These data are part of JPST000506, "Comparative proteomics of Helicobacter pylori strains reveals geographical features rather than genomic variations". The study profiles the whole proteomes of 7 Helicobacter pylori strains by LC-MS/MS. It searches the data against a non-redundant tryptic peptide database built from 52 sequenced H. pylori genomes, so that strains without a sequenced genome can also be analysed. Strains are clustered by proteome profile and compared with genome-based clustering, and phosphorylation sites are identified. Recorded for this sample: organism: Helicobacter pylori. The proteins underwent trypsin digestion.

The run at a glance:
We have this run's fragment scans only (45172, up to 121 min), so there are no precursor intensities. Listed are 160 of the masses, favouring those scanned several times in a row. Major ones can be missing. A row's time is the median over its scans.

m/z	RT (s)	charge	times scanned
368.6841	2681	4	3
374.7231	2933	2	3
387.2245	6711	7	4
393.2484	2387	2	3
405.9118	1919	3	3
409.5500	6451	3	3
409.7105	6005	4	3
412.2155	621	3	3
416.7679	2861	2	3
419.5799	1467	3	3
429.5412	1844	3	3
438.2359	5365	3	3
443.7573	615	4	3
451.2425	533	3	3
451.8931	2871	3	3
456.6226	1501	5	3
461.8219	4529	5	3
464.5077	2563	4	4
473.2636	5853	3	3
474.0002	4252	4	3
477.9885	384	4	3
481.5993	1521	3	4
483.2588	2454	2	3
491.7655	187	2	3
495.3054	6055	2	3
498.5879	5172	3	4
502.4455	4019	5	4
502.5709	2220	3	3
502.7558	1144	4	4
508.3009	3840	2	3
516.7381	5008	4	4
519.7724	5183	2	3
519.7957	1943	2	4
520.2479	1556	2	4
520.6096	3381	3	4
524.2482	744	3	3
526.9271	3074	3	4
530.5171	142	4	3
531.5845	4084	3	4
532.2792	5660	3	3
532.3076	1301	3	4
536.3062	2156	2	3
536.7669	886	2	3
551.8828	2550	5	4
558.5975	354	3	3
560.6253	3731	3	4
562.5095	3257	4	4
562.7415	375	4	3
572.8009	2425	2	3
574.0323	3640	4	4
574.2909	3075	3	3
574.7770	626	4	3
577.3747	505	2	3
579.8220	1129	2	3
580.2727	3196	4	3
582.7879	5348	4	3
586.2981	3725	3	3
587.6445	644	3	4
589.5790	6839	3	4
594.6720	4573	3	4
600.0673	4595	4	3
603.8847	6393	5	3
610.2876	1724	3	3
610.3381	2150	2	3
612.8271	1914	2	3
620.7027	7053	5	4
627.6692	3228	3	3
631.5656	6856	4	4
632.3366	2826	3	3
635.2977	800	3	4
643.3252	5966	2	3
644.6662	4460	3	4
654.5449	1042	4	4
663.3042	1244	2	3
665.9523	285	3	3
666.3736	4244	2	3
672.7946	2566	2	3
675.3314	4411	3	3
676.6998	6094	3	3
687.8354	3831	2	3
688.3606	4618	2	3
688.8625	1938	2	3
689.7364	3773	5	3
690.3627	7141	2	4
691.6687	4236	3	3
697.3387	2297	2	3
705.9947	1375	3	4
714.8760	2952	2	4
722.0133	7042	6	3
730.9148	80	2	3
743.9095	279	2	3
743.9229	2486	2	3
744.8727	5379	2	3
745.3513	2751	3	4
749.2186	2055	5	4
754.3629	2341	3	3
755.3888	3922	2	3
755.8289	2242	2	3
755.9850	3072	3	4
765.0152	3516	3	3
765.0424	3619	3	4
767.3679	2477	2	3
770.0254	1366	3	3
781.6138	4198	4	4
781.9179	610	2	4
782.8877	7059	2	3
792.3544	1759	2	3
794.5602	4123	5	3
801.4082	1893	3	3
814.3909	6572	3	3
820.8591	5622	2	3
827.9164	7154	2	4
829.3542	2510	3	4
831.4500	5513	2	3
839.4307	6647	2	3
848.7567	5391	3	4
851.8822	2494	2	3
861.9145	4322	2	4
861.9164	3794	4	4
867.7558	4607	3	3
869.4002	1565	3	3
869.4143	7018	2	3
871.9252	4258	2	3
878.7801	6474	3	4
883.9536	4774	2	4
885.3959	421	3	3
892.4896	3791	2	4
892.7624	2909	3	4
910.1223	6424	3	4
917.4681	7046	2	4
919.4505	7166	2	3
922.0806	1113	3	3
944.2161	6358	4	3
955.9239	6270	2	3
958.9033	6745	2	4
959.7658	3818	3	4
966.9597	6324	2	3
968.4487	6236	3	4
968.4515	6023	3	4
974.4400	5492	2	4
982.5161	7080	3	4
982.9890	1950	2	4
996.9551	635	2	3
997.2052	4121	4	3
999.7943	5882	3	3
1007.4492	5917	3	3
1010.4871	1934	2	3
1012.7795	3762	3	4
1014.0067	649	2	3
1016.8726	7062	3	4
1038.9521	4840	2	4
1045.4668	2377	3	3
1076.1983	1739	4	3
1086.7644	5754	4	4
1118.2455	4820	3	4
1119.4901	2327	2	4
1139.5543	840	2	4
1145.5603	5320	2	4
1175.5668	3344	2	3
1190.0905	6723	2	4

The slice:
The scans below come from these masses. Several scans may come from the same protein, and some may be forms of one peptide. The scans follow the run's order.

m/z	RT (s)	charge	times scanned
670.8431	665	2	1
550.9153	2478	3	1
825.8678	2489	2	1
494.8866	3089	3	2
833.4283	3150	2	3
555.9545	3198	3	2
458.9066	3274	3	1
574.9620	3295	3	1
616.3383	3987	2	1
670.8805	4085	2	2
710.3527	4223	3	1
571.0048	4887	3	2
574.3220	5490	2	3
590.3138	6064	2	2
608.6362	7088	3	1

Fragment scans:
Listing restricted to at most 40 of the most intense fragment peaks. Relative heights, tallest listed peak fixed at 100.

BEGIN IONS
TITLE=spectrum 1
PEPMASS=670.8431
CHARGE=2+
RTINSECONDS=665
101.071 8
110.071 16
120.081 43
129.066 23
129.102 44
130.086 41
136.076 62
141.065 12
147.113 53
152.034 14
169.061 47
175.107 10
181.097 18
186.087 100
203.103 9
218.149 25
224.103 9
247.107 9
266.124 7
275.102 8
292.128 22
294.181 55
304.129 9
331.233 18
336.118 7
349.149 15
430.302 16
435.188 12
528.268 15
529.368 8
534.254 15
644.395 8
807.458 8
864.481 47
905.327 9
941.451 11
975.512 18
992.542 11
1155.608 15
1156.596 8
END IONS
ID: GQYQGYDVVIAK, probability 99%
Source protein: Glutamine ABC transporter substrate-binding protein (AA977_05410, A0A1A9HFQ2)
Annotation: 101.07 is imm Q, 129.10 is y1-H2O, 130.09 is y1-NH3, 136.08 is imm Y, 147.11 is y1, 169.06 is b2-NH3, 186.09 is b2, 218.15 is y2, 292.13 is internal-QY, 331.23 is y3, 336.12 is internal-GYD, 349.15 is b3, 430.30 is y4, 435.19 is internal-GYDV, 529.37 is y5, 644.40 is y6, 807.46 is y7, 864.48 is y8, 975.51 is y9-NH3, 992.54 is y9, 1155.61 is y10

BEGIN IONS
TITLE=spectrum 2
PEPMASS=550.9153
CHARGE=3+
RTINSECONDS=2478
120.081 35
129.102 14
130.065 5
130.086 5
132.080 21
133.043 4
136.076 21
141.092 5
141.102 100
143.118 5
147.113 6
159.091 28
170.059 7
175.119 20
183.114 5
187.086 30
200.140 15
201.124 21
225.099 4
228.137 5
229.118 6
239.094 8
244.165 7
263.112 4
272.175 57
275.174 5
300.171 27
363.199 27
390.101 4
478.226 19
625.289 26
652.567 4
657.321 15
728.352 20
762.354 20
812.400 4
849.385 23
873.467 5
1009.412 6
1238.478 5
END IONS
ID: LWIDNC[Carbamidomethyl]SHFDSTR, probability 99%
Source protein: Uncharacterized protein (C2842_05105, A0A024C2P5)
Annotation: 120.08 is imm F, 133.04 is imm C(cam), 159.09 is imm W, 175.12 is y1, 201.12 is internal-ID-CO, 225.10 is internal-SH, 229.12 is internal-ID, 272.18 is a2, 300.17 is b2, 363.20 is y3, 478.23 is y4, 625.29 is y5, 762.35 is y6, 849.39 is y7, 1009.41 is y8, 1238.48 is y10

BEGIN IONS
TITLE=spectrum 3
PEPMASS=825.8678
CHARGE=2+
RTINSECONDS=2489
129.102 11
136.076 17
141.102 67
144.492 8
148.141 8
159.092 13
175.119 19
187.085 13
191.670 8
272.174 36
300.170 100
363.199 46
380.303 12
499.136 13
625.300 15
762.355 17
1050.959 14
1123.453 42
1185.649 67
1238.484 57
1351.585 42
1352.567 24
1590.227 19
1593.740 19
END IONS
Same neutral mass as scan 2, at another charge and at about the same time. Shared peaks include that scan's b2, y1, y3, y5, y6 and y10.
ID: LWIDNC[Carbamidomethyl]SHFDSTR, probability 99%
Source protein: Uncharacterized protein (C2842_05105, A0A024C2P5)
Annotation: 159.09 is imm W, 175.12 is y1, 272.17 is a2, 300.17 is b2, 363.20 is y3, 625.30 is y5, 762.36 is y6, 1123.45 is y9, 1238.48 is y10, 1351.59 is y11

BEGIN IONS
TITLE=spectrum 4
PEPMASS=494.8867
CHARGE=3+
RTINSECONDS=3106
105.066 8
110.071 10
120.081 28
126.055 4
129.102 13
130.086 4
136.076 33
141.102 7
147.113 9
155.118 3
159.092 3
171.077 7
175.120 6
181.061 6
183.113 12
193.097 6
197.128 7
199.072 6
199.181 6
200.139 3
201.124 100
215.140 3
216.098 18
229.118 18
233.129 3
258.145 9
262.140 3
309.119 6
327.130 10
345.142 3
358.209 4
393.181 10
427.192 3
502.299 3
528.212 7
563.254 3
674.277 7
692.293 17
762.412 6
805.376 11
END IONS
ID: no reliable match

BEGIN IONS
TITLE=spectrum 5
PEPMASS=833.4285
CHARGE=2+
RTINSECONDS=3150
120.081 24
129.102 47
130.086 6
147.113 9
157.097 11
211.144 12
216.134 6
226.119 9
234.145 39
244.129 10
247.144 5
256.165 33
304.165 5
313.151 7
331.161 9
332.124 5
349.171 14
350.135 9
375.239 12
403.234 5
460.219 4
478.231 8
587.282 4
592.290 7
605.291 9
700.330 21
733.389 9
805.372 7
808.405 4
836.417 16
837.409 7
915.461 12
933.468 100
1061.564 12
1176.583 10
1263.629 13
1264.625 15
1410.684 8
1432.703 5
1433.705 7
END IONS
ID: VGVFSDKPPFGSVDSK, probability 99%
Source protein: Glutamine ABC transporter substrate-binding protein (AA977_05410, A0A1A9HFQ2)
Annotation: 120.08 is imm F, 129.10 is a2, 130.09 is y1-NH3, 147.11 is y1, 157.10 is b2, 216.13 is y2-H2O, 234.15 is y2, 244.13 is internal-DK, 247.14 is internal-VF, 256.17 is b3, 304.17 is internal-GVF, 331.16 is y3-H2O, 332.12 is internal-FSD-H2O, 349.17 is y3, 350.14 is internal-FSD, 375.24 is a4, 403.23 is b4, 478.23 is internal-FSDK, 587.28 is b6-H2O, 592.29 is y6, 605.29 is b6, 733.39 is b7, 836.42 is y8, 915.46 is y9-H2O, 933.47 is y9, 1061.56 is y10, 1176.58 is y11, 1263.63 is y12, 1264.63 is y12 M+1, 1410.68 is y13, 1432.70 is b14, 1433.71 is b14 M+1

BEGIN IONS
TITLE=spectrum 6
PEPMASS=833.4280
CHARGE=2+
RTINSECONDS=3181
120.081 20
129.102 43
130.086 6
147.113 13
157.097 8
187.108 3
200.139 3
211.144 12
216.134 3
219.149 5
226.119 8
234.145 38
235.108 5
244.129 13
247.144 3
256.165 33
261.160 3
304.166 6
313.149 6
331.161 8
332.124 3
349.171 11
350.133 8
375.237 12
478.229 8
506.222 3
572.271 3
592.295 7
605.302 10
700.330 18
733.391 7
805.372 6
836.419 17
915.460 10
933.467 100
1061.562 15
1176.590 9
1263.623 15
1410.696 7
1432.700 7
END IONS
The same precursor as scan 5. Shared peaks include scan 5's y3, y6, y8, y9, y10, y11, y12 and y13.
ID: VGVFSDKPPFGSVDSK, probability 99%
Source protein: Glutamine ABC transporter substrate-binding protein (AA977_05410, A0A1A9HFQ2)
Annotation: 120.08 is imm F, 129.10 is a2, 130.09 is y1-NH3, 147.11 is y1, 157.10 is b2, 187.11 is internal-SV, 216.13 is y2-H2O, 219.15 is internal-VF-CO, 234.15 is y2, 235.11 is internal-FS, 244.13 is internal-DK, 247.14 is internal-VF, 256.17 is b3, 304.17 is internal-GVF, 331.16 is y3-H2O, 332.12 is internal-FSD-H2O, 349.17 is y3, 350.13 is internal-FSD, 478.23 is internal-FSDK, 592.30 is y6, 733.39 is b7, 836.42 is y8, 915.46 is y9-H2O, 933.47 is y9, 1061.56 is y10, 1176.59 is y11, 1263.62 is y12, 1410.70 is y13, 1432.70 is b14

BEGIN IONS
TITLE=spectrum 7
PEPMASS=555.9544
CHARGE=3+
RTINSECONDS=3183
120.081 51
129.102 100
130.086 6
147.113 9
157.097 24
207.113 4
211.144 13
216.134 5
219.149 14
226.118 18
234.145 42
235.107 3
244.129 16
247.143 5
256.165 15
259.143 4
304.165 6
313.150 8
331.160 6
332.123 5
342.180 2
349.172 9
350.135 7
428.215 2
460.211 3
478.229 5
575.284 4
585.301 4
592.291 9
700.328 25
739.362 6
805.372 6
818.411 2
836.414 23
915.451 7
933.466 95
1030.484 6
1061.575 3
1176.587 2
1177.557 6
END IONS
Same neutral mass as scan 6, at another charge and at about the same time. Recurring here: scan 6's b3, y1, y2, y3, y6, y8, y9 and y11.
ID: VGVFSDKPPFGSVDSK, probability 99%
Source protein: Glutamine ABC transporter substrate-binding protein (AA977_05410, A0A1A9HFQ2)
Annotation: 120.08 is imm F, 129.10 is a2, 130.09 is y1-NH3, 147.11 is y1, 157.10 is b2, 207.11 is internal-FS-CO, 216.13 is y2-H2O, 219.15 is internal-VF-CO, 234.15 is y2, 235.11 is internal-FS, 244.13 is internal-DK, 247.14 is internal-VF, 256.17 is b3, 304.17 is internal-GVF, 331.16 is y3-H2O, 332.12 is internal-FSD-H2O, 342.18 is internal-PPF, 349.17 is y3, 350.14 is internal-FSD, 428.22 is internal-SDKP, 478.23 is internal-FSDK, 585.30 is internal-PPFGSV, 592.29 is y6, 739.36 is y7, 818.41 is y8-H2O, 836.41 is y8, 915.45 is y9-H2O, 933.47 is y9, 1176.59 is y11

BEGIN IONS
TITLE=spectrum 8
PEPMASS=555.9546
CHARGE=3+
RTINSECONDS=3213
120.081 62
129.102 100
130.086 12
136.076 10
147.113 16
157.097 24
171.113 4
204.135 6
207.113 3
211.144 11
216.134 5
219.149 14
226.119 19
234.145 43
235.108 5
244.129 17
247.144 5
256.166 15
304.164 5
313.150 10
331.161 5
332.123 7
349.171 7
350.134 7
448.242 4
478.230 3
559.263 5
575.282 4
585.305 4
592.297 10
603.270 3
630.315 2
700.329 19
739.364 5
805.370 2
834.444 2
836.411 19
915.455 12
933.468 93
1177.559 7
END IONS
Same neutral mass as scan 5, at another charge. The peaks in common include that scan's b2, b3, y1, y2, y3, y6, y8 and y9.
ID: VGVFSDKPPFGSVDSK, probability 99%
Source protein: Glutamine ABC transporter substrate-binding protein (AA977_05410, A0A1A9HFQ2)
Annotation: 120.08 is imm F, 129.10 is a2, 130.09 is y1-NH3, 147.11 is y1, 157.10 is b2, 207.11 is internal-FS-CO, 216.13 is y2-H2O, 219.15 is internal-VF-CO, 234.15 is y2, 235.11 is internal-FS, 244.13 is internal-DK, 247.14 is internal-VF, 256.17 is b3, 304.16 is internal-GVF, 331.16 is y3-H2O, 332.12 is internal-FSD-H2O, 349.17 is y3, 350.13 is internal-FSD, 448.24 is y4, 478.23 is internal-FSDK, 585.31 is internal-PPFGSV, 592.30 is y6, 739.36 is y7, 836.41 is y8, 915.46 is y9-H2O, 933.47 is y9

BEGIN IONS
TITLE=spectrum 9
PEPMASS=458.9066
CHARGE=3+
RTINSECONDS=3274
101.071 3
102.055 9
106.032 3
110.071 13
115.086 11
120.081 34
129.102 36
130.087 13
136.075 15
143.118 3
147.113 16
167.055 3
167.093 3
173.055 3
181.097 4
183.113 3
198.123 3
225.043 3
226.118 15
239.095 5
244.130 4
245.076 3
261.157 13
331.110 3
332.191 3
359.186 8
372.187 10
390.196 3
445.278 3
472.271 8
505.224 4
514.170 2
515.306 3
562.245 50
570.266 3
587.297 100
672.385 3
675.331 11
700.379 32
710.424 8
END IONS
ID: RMALDLLGDENK, probability 99%
Source protein: Glutamine ABC transporter substrate-binding protein (AA977_05410, A0A1A9HFQ2)
Annotation: 102.06 is imm E, 129.10 is y1-H2O, 130.09 is y1-NH3, 147.11 is y1, 173.06 is internal-GD, 244.13 is y2-NH3, 245.08 is internal-DE, 261.16 is y2, 359.19 is b3, 372.19 is y3-H2O, 390.20 is y3, 472.27 is b4, 505.22 is y4, 562.25 is y5, 570.27 is b5-NH3, 587.30 is b5, 672.39 is a6, 675.33 is y6, 700.38 is b6

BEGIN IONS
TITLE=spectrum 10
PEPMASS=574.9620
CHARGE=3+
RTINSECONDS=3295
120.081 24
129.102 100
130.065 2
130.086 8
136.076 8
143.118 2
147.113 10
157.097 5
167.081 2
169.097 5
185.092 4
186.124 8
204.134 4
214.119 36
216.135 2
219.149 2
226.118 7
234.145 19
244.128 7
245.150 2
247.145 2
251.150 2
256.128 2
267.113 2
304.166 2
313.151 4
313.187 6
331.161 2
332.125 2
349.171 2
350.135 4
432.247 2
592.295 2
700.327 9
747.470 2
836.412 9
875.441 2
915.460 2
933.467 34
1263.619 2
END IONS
Against scan 5, the neutral mass is about 57.02 Da heavier. The peaks in common include scan 5's y1, y2, y3, y6, y8, y9 and y12. Shifted by that mass: scan 5's b2 to 214.12, b3 to 313.19.
ID: [Carbamidomethyl]-VGVFSDKPPFGSVDSK, probability 85%
Source protein: Glutamine ABC transporter substrate-binding protein (AA977_05410, A0A1A9HFQ2)
Annotation: 120.08 is imm F, 129.10 is a1, 130.09 is y1-NH3, 147.11 is y1, 157.10 is b1, 186.12 is a2, 214.12 is b2, 216.14 is y2-H2O, 219.15 is internal-VF-CO, 234.15 is y2, 244.13 is internal-DK, 247.15 is internal-VF, 304.17 is internal-GVF, 313.19 is b3, 331.16 is y3-H2O, 332.13 is internal-FSD-H2O, 349.17 is y3, 350.14 is internal-FSD, 592.30 is y6, 836.41 is y8, 915.46 is y9-H2O, 933.47 is y9, 1263.62 is y12

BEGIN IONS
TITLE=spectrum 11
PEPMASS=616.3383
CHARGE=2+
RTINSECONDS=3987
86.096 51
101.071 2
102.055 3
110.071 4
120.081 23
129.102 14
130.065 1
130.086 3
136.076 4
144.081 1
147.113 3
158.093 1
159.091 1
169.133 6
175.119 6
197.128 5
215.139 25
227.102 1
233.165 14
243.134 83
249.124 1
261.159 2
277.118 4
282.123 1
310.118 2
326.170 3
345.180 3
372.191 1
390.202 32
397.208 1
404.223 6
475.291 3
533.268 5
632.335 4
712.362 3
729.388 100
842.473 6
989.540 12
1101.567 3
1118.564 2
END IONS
ID: IEFIPVEASAR, probability 99%
Source protein: Glutamine ABC transporter substrate-binding protein (AA977_05410, A0A1A9HFQ2)
Annotation: 86.10 is imm L/I, 102.06 is imm E, 120.08 is imm F, 158.09 is y1-NH3, 169.13 is internal-PV-CO, 175.12 is y1, 197.13 is internal-PV, 215.14 is a2, 233.17 is internal-FI-CO, 243.13 is b2, 249.12 is internal-EF-CO, 261.16 is internal-FI, 277.12 is internal-EF, 326.17 is internal-PVE, 372.19 is b3-H2O, 390.20 is b3, 397.21 is internal-PVEA, 404.22 is y4, 533.27 is y5, 632.34 is y6, 712.36 is y7-NH3, 729.39 is y7, 842.47 is y8, 989.54 is y9

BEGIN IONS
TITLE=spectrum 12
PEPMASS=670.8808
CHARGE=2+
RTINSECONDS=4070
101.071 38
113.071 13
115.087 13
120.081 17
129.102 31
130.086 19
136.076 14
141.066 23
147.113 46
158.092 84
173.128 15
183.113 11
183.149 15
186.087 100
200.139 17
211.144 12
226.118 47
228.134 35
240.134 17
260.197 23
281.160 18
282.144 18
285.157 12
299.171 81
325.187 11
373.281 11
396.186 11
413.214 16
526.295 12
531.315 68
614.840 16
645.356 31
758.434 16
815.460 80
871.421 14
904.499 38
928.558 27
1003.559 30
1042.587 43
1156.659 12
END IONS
ID: NALNLGLNPSSIK, probability 99%
Source protein: Uncharacterized protein (C2842_05105, A0A024C2P5)
Annotation: 129.10 is y1-H2O, 130.09 is y1-NH3, 147.11 is y1, 158.09 is a2, 186.09 is b2, 200.14 is internal-LN-CO, 228.13 is internal-LN, 260.20 is y2, 281.16 is b3-H2O, 282.14 is b3-NH3, 285.16 is internal-NLG, 299.17 is b3, 325.19 is internal-LNP, 396.19 is b4-NH3, 413.21 is b4, 526.30 is b5, 531.32 is y5, 645.36 is y6, 758.43 is y7, 815.46 is y8, 1042.59 is y10

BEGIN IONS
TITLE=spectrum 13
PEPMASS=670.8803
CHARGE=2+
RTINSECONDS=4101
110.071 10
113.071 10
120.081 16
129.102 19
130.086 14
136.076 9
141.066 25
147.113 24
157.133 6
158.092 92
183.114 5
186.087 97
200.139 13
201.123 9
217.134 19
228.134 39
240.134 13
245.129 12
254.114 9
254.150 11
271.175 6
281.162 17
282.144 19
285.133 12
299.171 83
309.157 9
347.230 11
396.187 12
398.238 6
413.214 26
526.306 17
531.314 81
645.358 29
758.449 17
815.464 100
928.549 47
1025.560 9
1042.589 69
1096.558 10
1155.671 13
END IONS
Same precursor as scan 12. Recurring here: scan 12's b3, b4, y1, y5, y6, y7, y8 and y10.
ID: NALNLGLNPSSIK, probability 99%
Source protein: Uncharacterized protein (C2842_05105, A0A024C2P5)
Annotation: 129.10 is y1-H2O, 130.09 is y1-NH3, 147.11 is y1, 158.09 is a2, 183.11 is internal-SI-H2O, 186.09 is b2, 200.14 is internal-LN-CO, 201.12 is internal-SI, 228.13 is internal-LN, 271.18 is a3, 281.16 is b3-H2O, 282.14 is b3-NH3, 299.17 is b3, 347.23 is y3, 396.19 is b4-NH3, 398.24 is internal-LNLG, 413.21 is b4, 531.31 is y5, 645.36 is y6, 758.45 is y7, 815.46 is y8, 928.55 is y9, 1025.56 is y10-NH3, 1042.59 is y10, 1155.67 is y11

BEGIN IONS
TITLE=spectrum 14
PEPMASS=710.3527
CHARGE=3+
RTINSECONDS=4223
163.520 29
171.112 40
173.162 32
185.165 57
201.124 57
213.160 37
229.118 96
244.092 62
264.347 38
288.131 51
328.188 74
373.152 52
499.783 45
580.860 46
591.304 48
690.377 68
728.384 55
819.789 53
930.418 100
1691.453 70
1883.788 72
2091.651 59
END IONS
ID: IDVLVDYASNEGYVDNSKK, probability 60%
Source protein: Uncharacterized protein (C2842_05105, A0A024C2P5), if the peptide is right
Annotation: 201.12 is a2, 229.12 is b2, 328.19 is b3, 591.30 is y5, 690.38 is y6

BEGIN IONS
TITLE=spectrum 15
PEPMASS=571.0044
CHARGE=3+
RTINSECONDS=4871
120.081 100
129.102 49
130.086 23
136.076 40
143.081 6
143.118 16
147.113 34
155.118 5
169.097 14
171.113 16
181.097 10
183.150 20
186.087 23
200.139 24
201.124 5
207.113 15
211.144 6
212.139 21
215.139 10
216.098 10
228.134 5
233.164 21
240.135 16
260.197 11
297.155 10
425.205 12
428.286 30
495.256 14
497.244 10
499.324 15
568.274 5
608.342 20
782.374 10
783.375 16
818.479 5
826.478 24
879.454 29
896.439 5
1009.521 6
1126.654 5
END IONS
ID: LGITSLGDKDVIAPAIK, probability 90%
Source protein: Glutamine ABC transporter substrate-binding protein (AA977_05410, A0A1A9HFQ2)
Annotation: 129.10 is y1-H2O, 130.09 is y1-NH3, 143.12 is a2, 147.11 is y1, 171.11 is b2, 240.14 is internal-APA, 260.20 is y2, 428.29 is y4, 499.32 is y5, 1126.65 is y11

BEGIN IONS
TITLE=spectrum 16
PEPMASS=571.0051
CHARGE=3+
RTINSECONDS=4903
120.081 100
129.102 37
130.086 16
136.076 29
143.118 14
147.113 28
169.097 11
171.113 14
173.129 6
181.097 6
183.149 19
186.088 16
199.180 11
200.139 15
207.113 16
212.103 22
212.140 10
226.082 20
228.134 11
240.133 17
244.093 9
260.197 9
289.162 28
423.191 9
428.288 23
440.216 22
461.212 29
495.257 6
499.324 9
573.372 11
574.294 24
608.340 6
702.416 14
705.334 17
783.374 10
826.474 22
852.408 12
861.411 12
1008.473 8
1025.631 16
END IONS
Same precursor as scan 15. The peaks in common include that scan's b2, y1, y2, y4 and y5.
ID: LGITSLGDKDVIAPAIK, probability 90%
Source protein: Glutamine ABC transporter substrate-binding protein (AA977_05410, A0A1A9HFQ2)
Annotation: 129.10 is y1-H2O, 130.09 is y1-NH3, 143.12 is a2, 147.11 is y1, 171.11 is b2, 260.20 is y2, 428.29 is y4, 499.32 is y5
Further peaks fit a co-eluting peptide: KINNDEFFMIGDNR, charge 3, m/z 571.61; its peaks: 289.16 is y2, 461.21 is y4, 574.29 is y5, 705.33 is y6, 852.41 is y7, 861.41 is b7, 1008.47 is b8

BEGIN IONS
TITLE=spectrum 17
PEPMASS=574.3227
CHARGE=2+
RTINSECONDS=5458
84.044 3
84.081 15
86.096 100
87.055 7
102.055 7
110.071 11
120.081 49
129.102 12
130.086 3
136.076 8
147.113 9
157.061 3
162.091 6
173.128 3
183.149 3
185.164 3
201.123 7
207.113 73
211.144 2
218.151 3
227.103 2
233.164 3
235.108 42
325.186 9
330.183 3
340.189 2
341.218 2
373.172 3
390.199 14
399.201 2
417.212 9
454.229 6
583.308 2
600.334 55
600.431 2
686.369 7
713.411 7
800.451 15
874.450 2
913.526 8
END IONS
ID: SFLSIPINEK, probability 99%
Source protein: Uncharacterized protein (C2842_05105, A0A024C2P5)
Annotation: 84.04 is imm E-H2O, 84.08 is imm K-NH3, 86.10 is imm L/I, 87.06 is imm N, 102.06 is imm E, 120.08 is imm F, 129.10 is y1-H2O, 130.09 is y1-NH3, 147.11 is y1, 173.13 is internal-LS-CO, 183.15 is internal-IP-CO, 201.12 is internal-LS, 207.11 is a2, 211.14 is internal-IP, 235.11 is b2, 325.19 is internal-PIN, 330.18 is b3-H2O, 373.17 is y3-NH3, 390.20 is y3, 417.21 is b4-H2O, 454.23 is internal-PINE, 583.31 is y5-NH3, 600.33 is y5, 713.41 is y6, 800.45 is y7, 913.53 is y8

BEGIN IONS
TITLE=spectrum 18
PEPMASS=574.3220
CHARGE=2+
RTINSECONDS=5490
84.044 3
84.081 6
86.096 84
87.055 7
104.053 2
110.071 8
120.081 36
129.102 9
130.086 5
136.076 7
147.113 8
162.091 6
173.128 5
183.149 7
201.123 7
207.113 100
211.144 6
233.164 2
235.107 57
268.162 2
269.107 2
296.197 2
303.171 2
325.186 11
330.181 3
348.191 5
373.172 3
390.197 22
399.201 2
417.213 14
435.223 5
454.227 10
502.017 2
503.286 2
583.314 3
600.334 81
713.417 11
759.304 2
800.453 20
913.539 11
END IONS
The same precursor as scan 17. Recurring here: scan 17's b2, y1, y3, y5, y6, y7 and y8.
ID: SFLSIPINEK, probability 99%
Source protein: Uncharacterized protein (C2842_05105, A0A024C2P5)
Annotation: 84.04 is imm E-H2O, 84.08 is imm K-NH3, 86.10 is imm L/I, 87.06 is imm N, 120.08 is imm F, 129.10 is y1-H2O, 130.09 is y1-NH3, 147.11 is y1, 173.13 is internal-LS-CO, 183.15 is internal-IP-CO, 201.12 is internal-LS, 207.11 is a2, 211.14 is internal-IP, 235.11 is b2, 325.19 is internal-PIN, 330.18 is b3-H2O, 348.19 is b3, 373.17 is y3-NH3, 390.20 is y3, 417.21 is b4-H2O, 435.22 is b4, 454.23 is internal-PINE, 503.29 is y4, 583.31 is y5-NH3, 600.33 is y5, 713.42 is y6, 800.45 is y7, 913.54 is y8

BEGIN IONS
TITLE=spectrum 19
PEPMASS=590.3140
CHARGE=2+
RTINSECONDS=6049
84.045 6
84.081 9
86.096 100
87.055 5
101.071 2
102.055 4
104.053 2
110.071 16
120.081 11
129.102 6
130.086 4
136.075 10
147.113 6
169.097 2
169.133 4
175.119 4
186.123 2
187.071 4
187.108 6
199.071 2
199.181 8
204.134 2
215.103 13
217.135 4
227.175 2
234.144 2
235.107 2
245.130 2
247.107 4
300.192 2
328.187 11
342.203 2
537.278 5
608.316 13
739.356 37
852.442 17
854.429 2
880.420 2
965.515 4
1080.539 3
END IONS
ID: VDIIMANFTR, probability 99%
Source protein: Glutamine ABC transporter substrate-binding protein (AA977_05410, A0A1A9HFQ2)
Annotation: 86.10 is imm L/I, 87.06 is imm N, 104.05 is imm M, 120.08 is imm F, 175.12 is y1, 187.11 is a2, 199.18 is internal-II-CO, 215.10 is b2, 217.14 is internal-IM-CO, 227.18 is internal-II, 245.13 is internal-IM, 300.19 is a3, 328.19 is b3, 342.20 is internal-DII, 537.28 is y4, 608.32 is y5, 739.36 is y6, 852.44 is y7, 965.52 is y8

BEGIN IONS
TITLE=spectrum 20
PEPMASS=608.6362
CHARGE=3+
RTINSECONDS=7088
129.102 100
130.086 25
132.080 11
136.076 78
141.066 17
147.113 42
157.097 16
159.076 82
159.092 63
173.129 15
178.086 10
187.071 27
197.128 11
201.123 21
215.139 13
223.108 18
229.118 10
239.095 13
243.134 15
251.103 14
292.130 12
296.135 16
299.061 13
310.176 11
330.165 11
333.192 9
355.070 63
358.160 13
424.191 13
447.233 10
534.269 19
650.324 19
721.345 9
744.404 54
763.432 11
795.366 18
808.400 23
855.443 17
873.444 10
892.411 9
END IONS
ID: YSIEIDMVEPISHYK, probability 99%
Source protein: Uncharacterized protein (C2842_05105, A0A024C2P5)
Annotation: 129.10 is y1-H2O, 130.09 is y1-NH3, 136.08 is imm Y, 147.11 is y1, 223.11 is a2, 251.10 is b2, 310.18 is y2, 330.17 is internal-SIE, 358.16 is internal-EID, 447.23 is y3, 534.27 is y4, 721.35 is b6, 744.40 is y6, 855.44 is y7-H2O, 873.44 is y7

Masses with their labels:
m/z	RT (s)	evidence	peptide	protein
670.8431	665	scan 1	GQYQGYDVVIAK	Glutamine ABC transporter substrate-binding protein (A0A1A9HFQ2)
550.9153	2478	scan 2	LWIDNC[Carbamidomethyl]SHFDSTR	Uncharacterized protein (A0A024C2P5)
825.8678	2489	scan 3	LWIDNC[Carbamidomethyl]SHFDSTR	Uncharacterized protein (A0A024C2P5)
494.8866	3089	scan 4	unassigned	-
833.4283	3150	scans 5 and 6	VGVFSDKPPFGSVDSK	Glutamine ABC transporter substrate-binding protein (A0A1A9HFQ2)
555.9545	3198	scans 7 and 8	VGVFSDKPPFGSVDSK	Glutamine ABC transporter substrate-binding protein (A0A1A9HFQ2)
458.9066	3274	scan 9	RMALDLLGDENK	Glutamine ABC transporter substrate-binding protein (A0A1A9HFQ2)
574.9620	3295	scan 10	[Carbamidomethyl]-VGVFSDKPPFGSVDSK	Glutamine ABC transporter substrate-binding protein (A0A1A9HFQ2)
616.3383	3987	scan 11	IEFIPVEASAR	Glutamine ABC transporter substrate-binding protein (A0A1A9HFQ2)
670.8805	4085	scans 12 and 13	NALNLGLNPSSIK	Uncharacterized protein (A0A024C2P5)
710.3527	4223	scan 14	IDVLVDYASNEGYVDNSKK (uncertain)	Uncharacterized protein (A0A024C2P5), if the peptide is right
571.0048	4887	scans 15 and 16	LGITSLGDKDVIAPAIK	Glutamine ABC transporter substrate-binding protein (A0A1A9HFQ2)
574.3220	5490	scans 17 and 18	SFLSIPINEK	Uncharacterized protein (A0A024C2P5)
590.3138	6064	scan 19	VDIIMANFTR	Glutamine ABC transporter substrate-binding protein (A0A1A9HFQ2)
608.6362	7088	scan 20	YSIEIDMVEPISHYK	Uncharacterized protein (A0A024C2P5)

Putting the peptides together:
- Scans 1, 5, 6, 7, 8, 9, 10, 11, 15, 16 and 19: 6 peptides of Glutamine ABC transporter substrate-binding protein (AA977_05410, A0A1A9HFQ2). These scans cover residues 46-96, 105-114 and 214-230 of its 277 residues.
- Scans 2, 3, 12, 13, 17, 18 and 20: 4 peptides of Uncharacterized protein (C2842_05105, A0A024C2P5). These scans cover residues 2-11, 36-48, 85-97 and 207-221 of its 267 residues. Scan 14 may belong here too.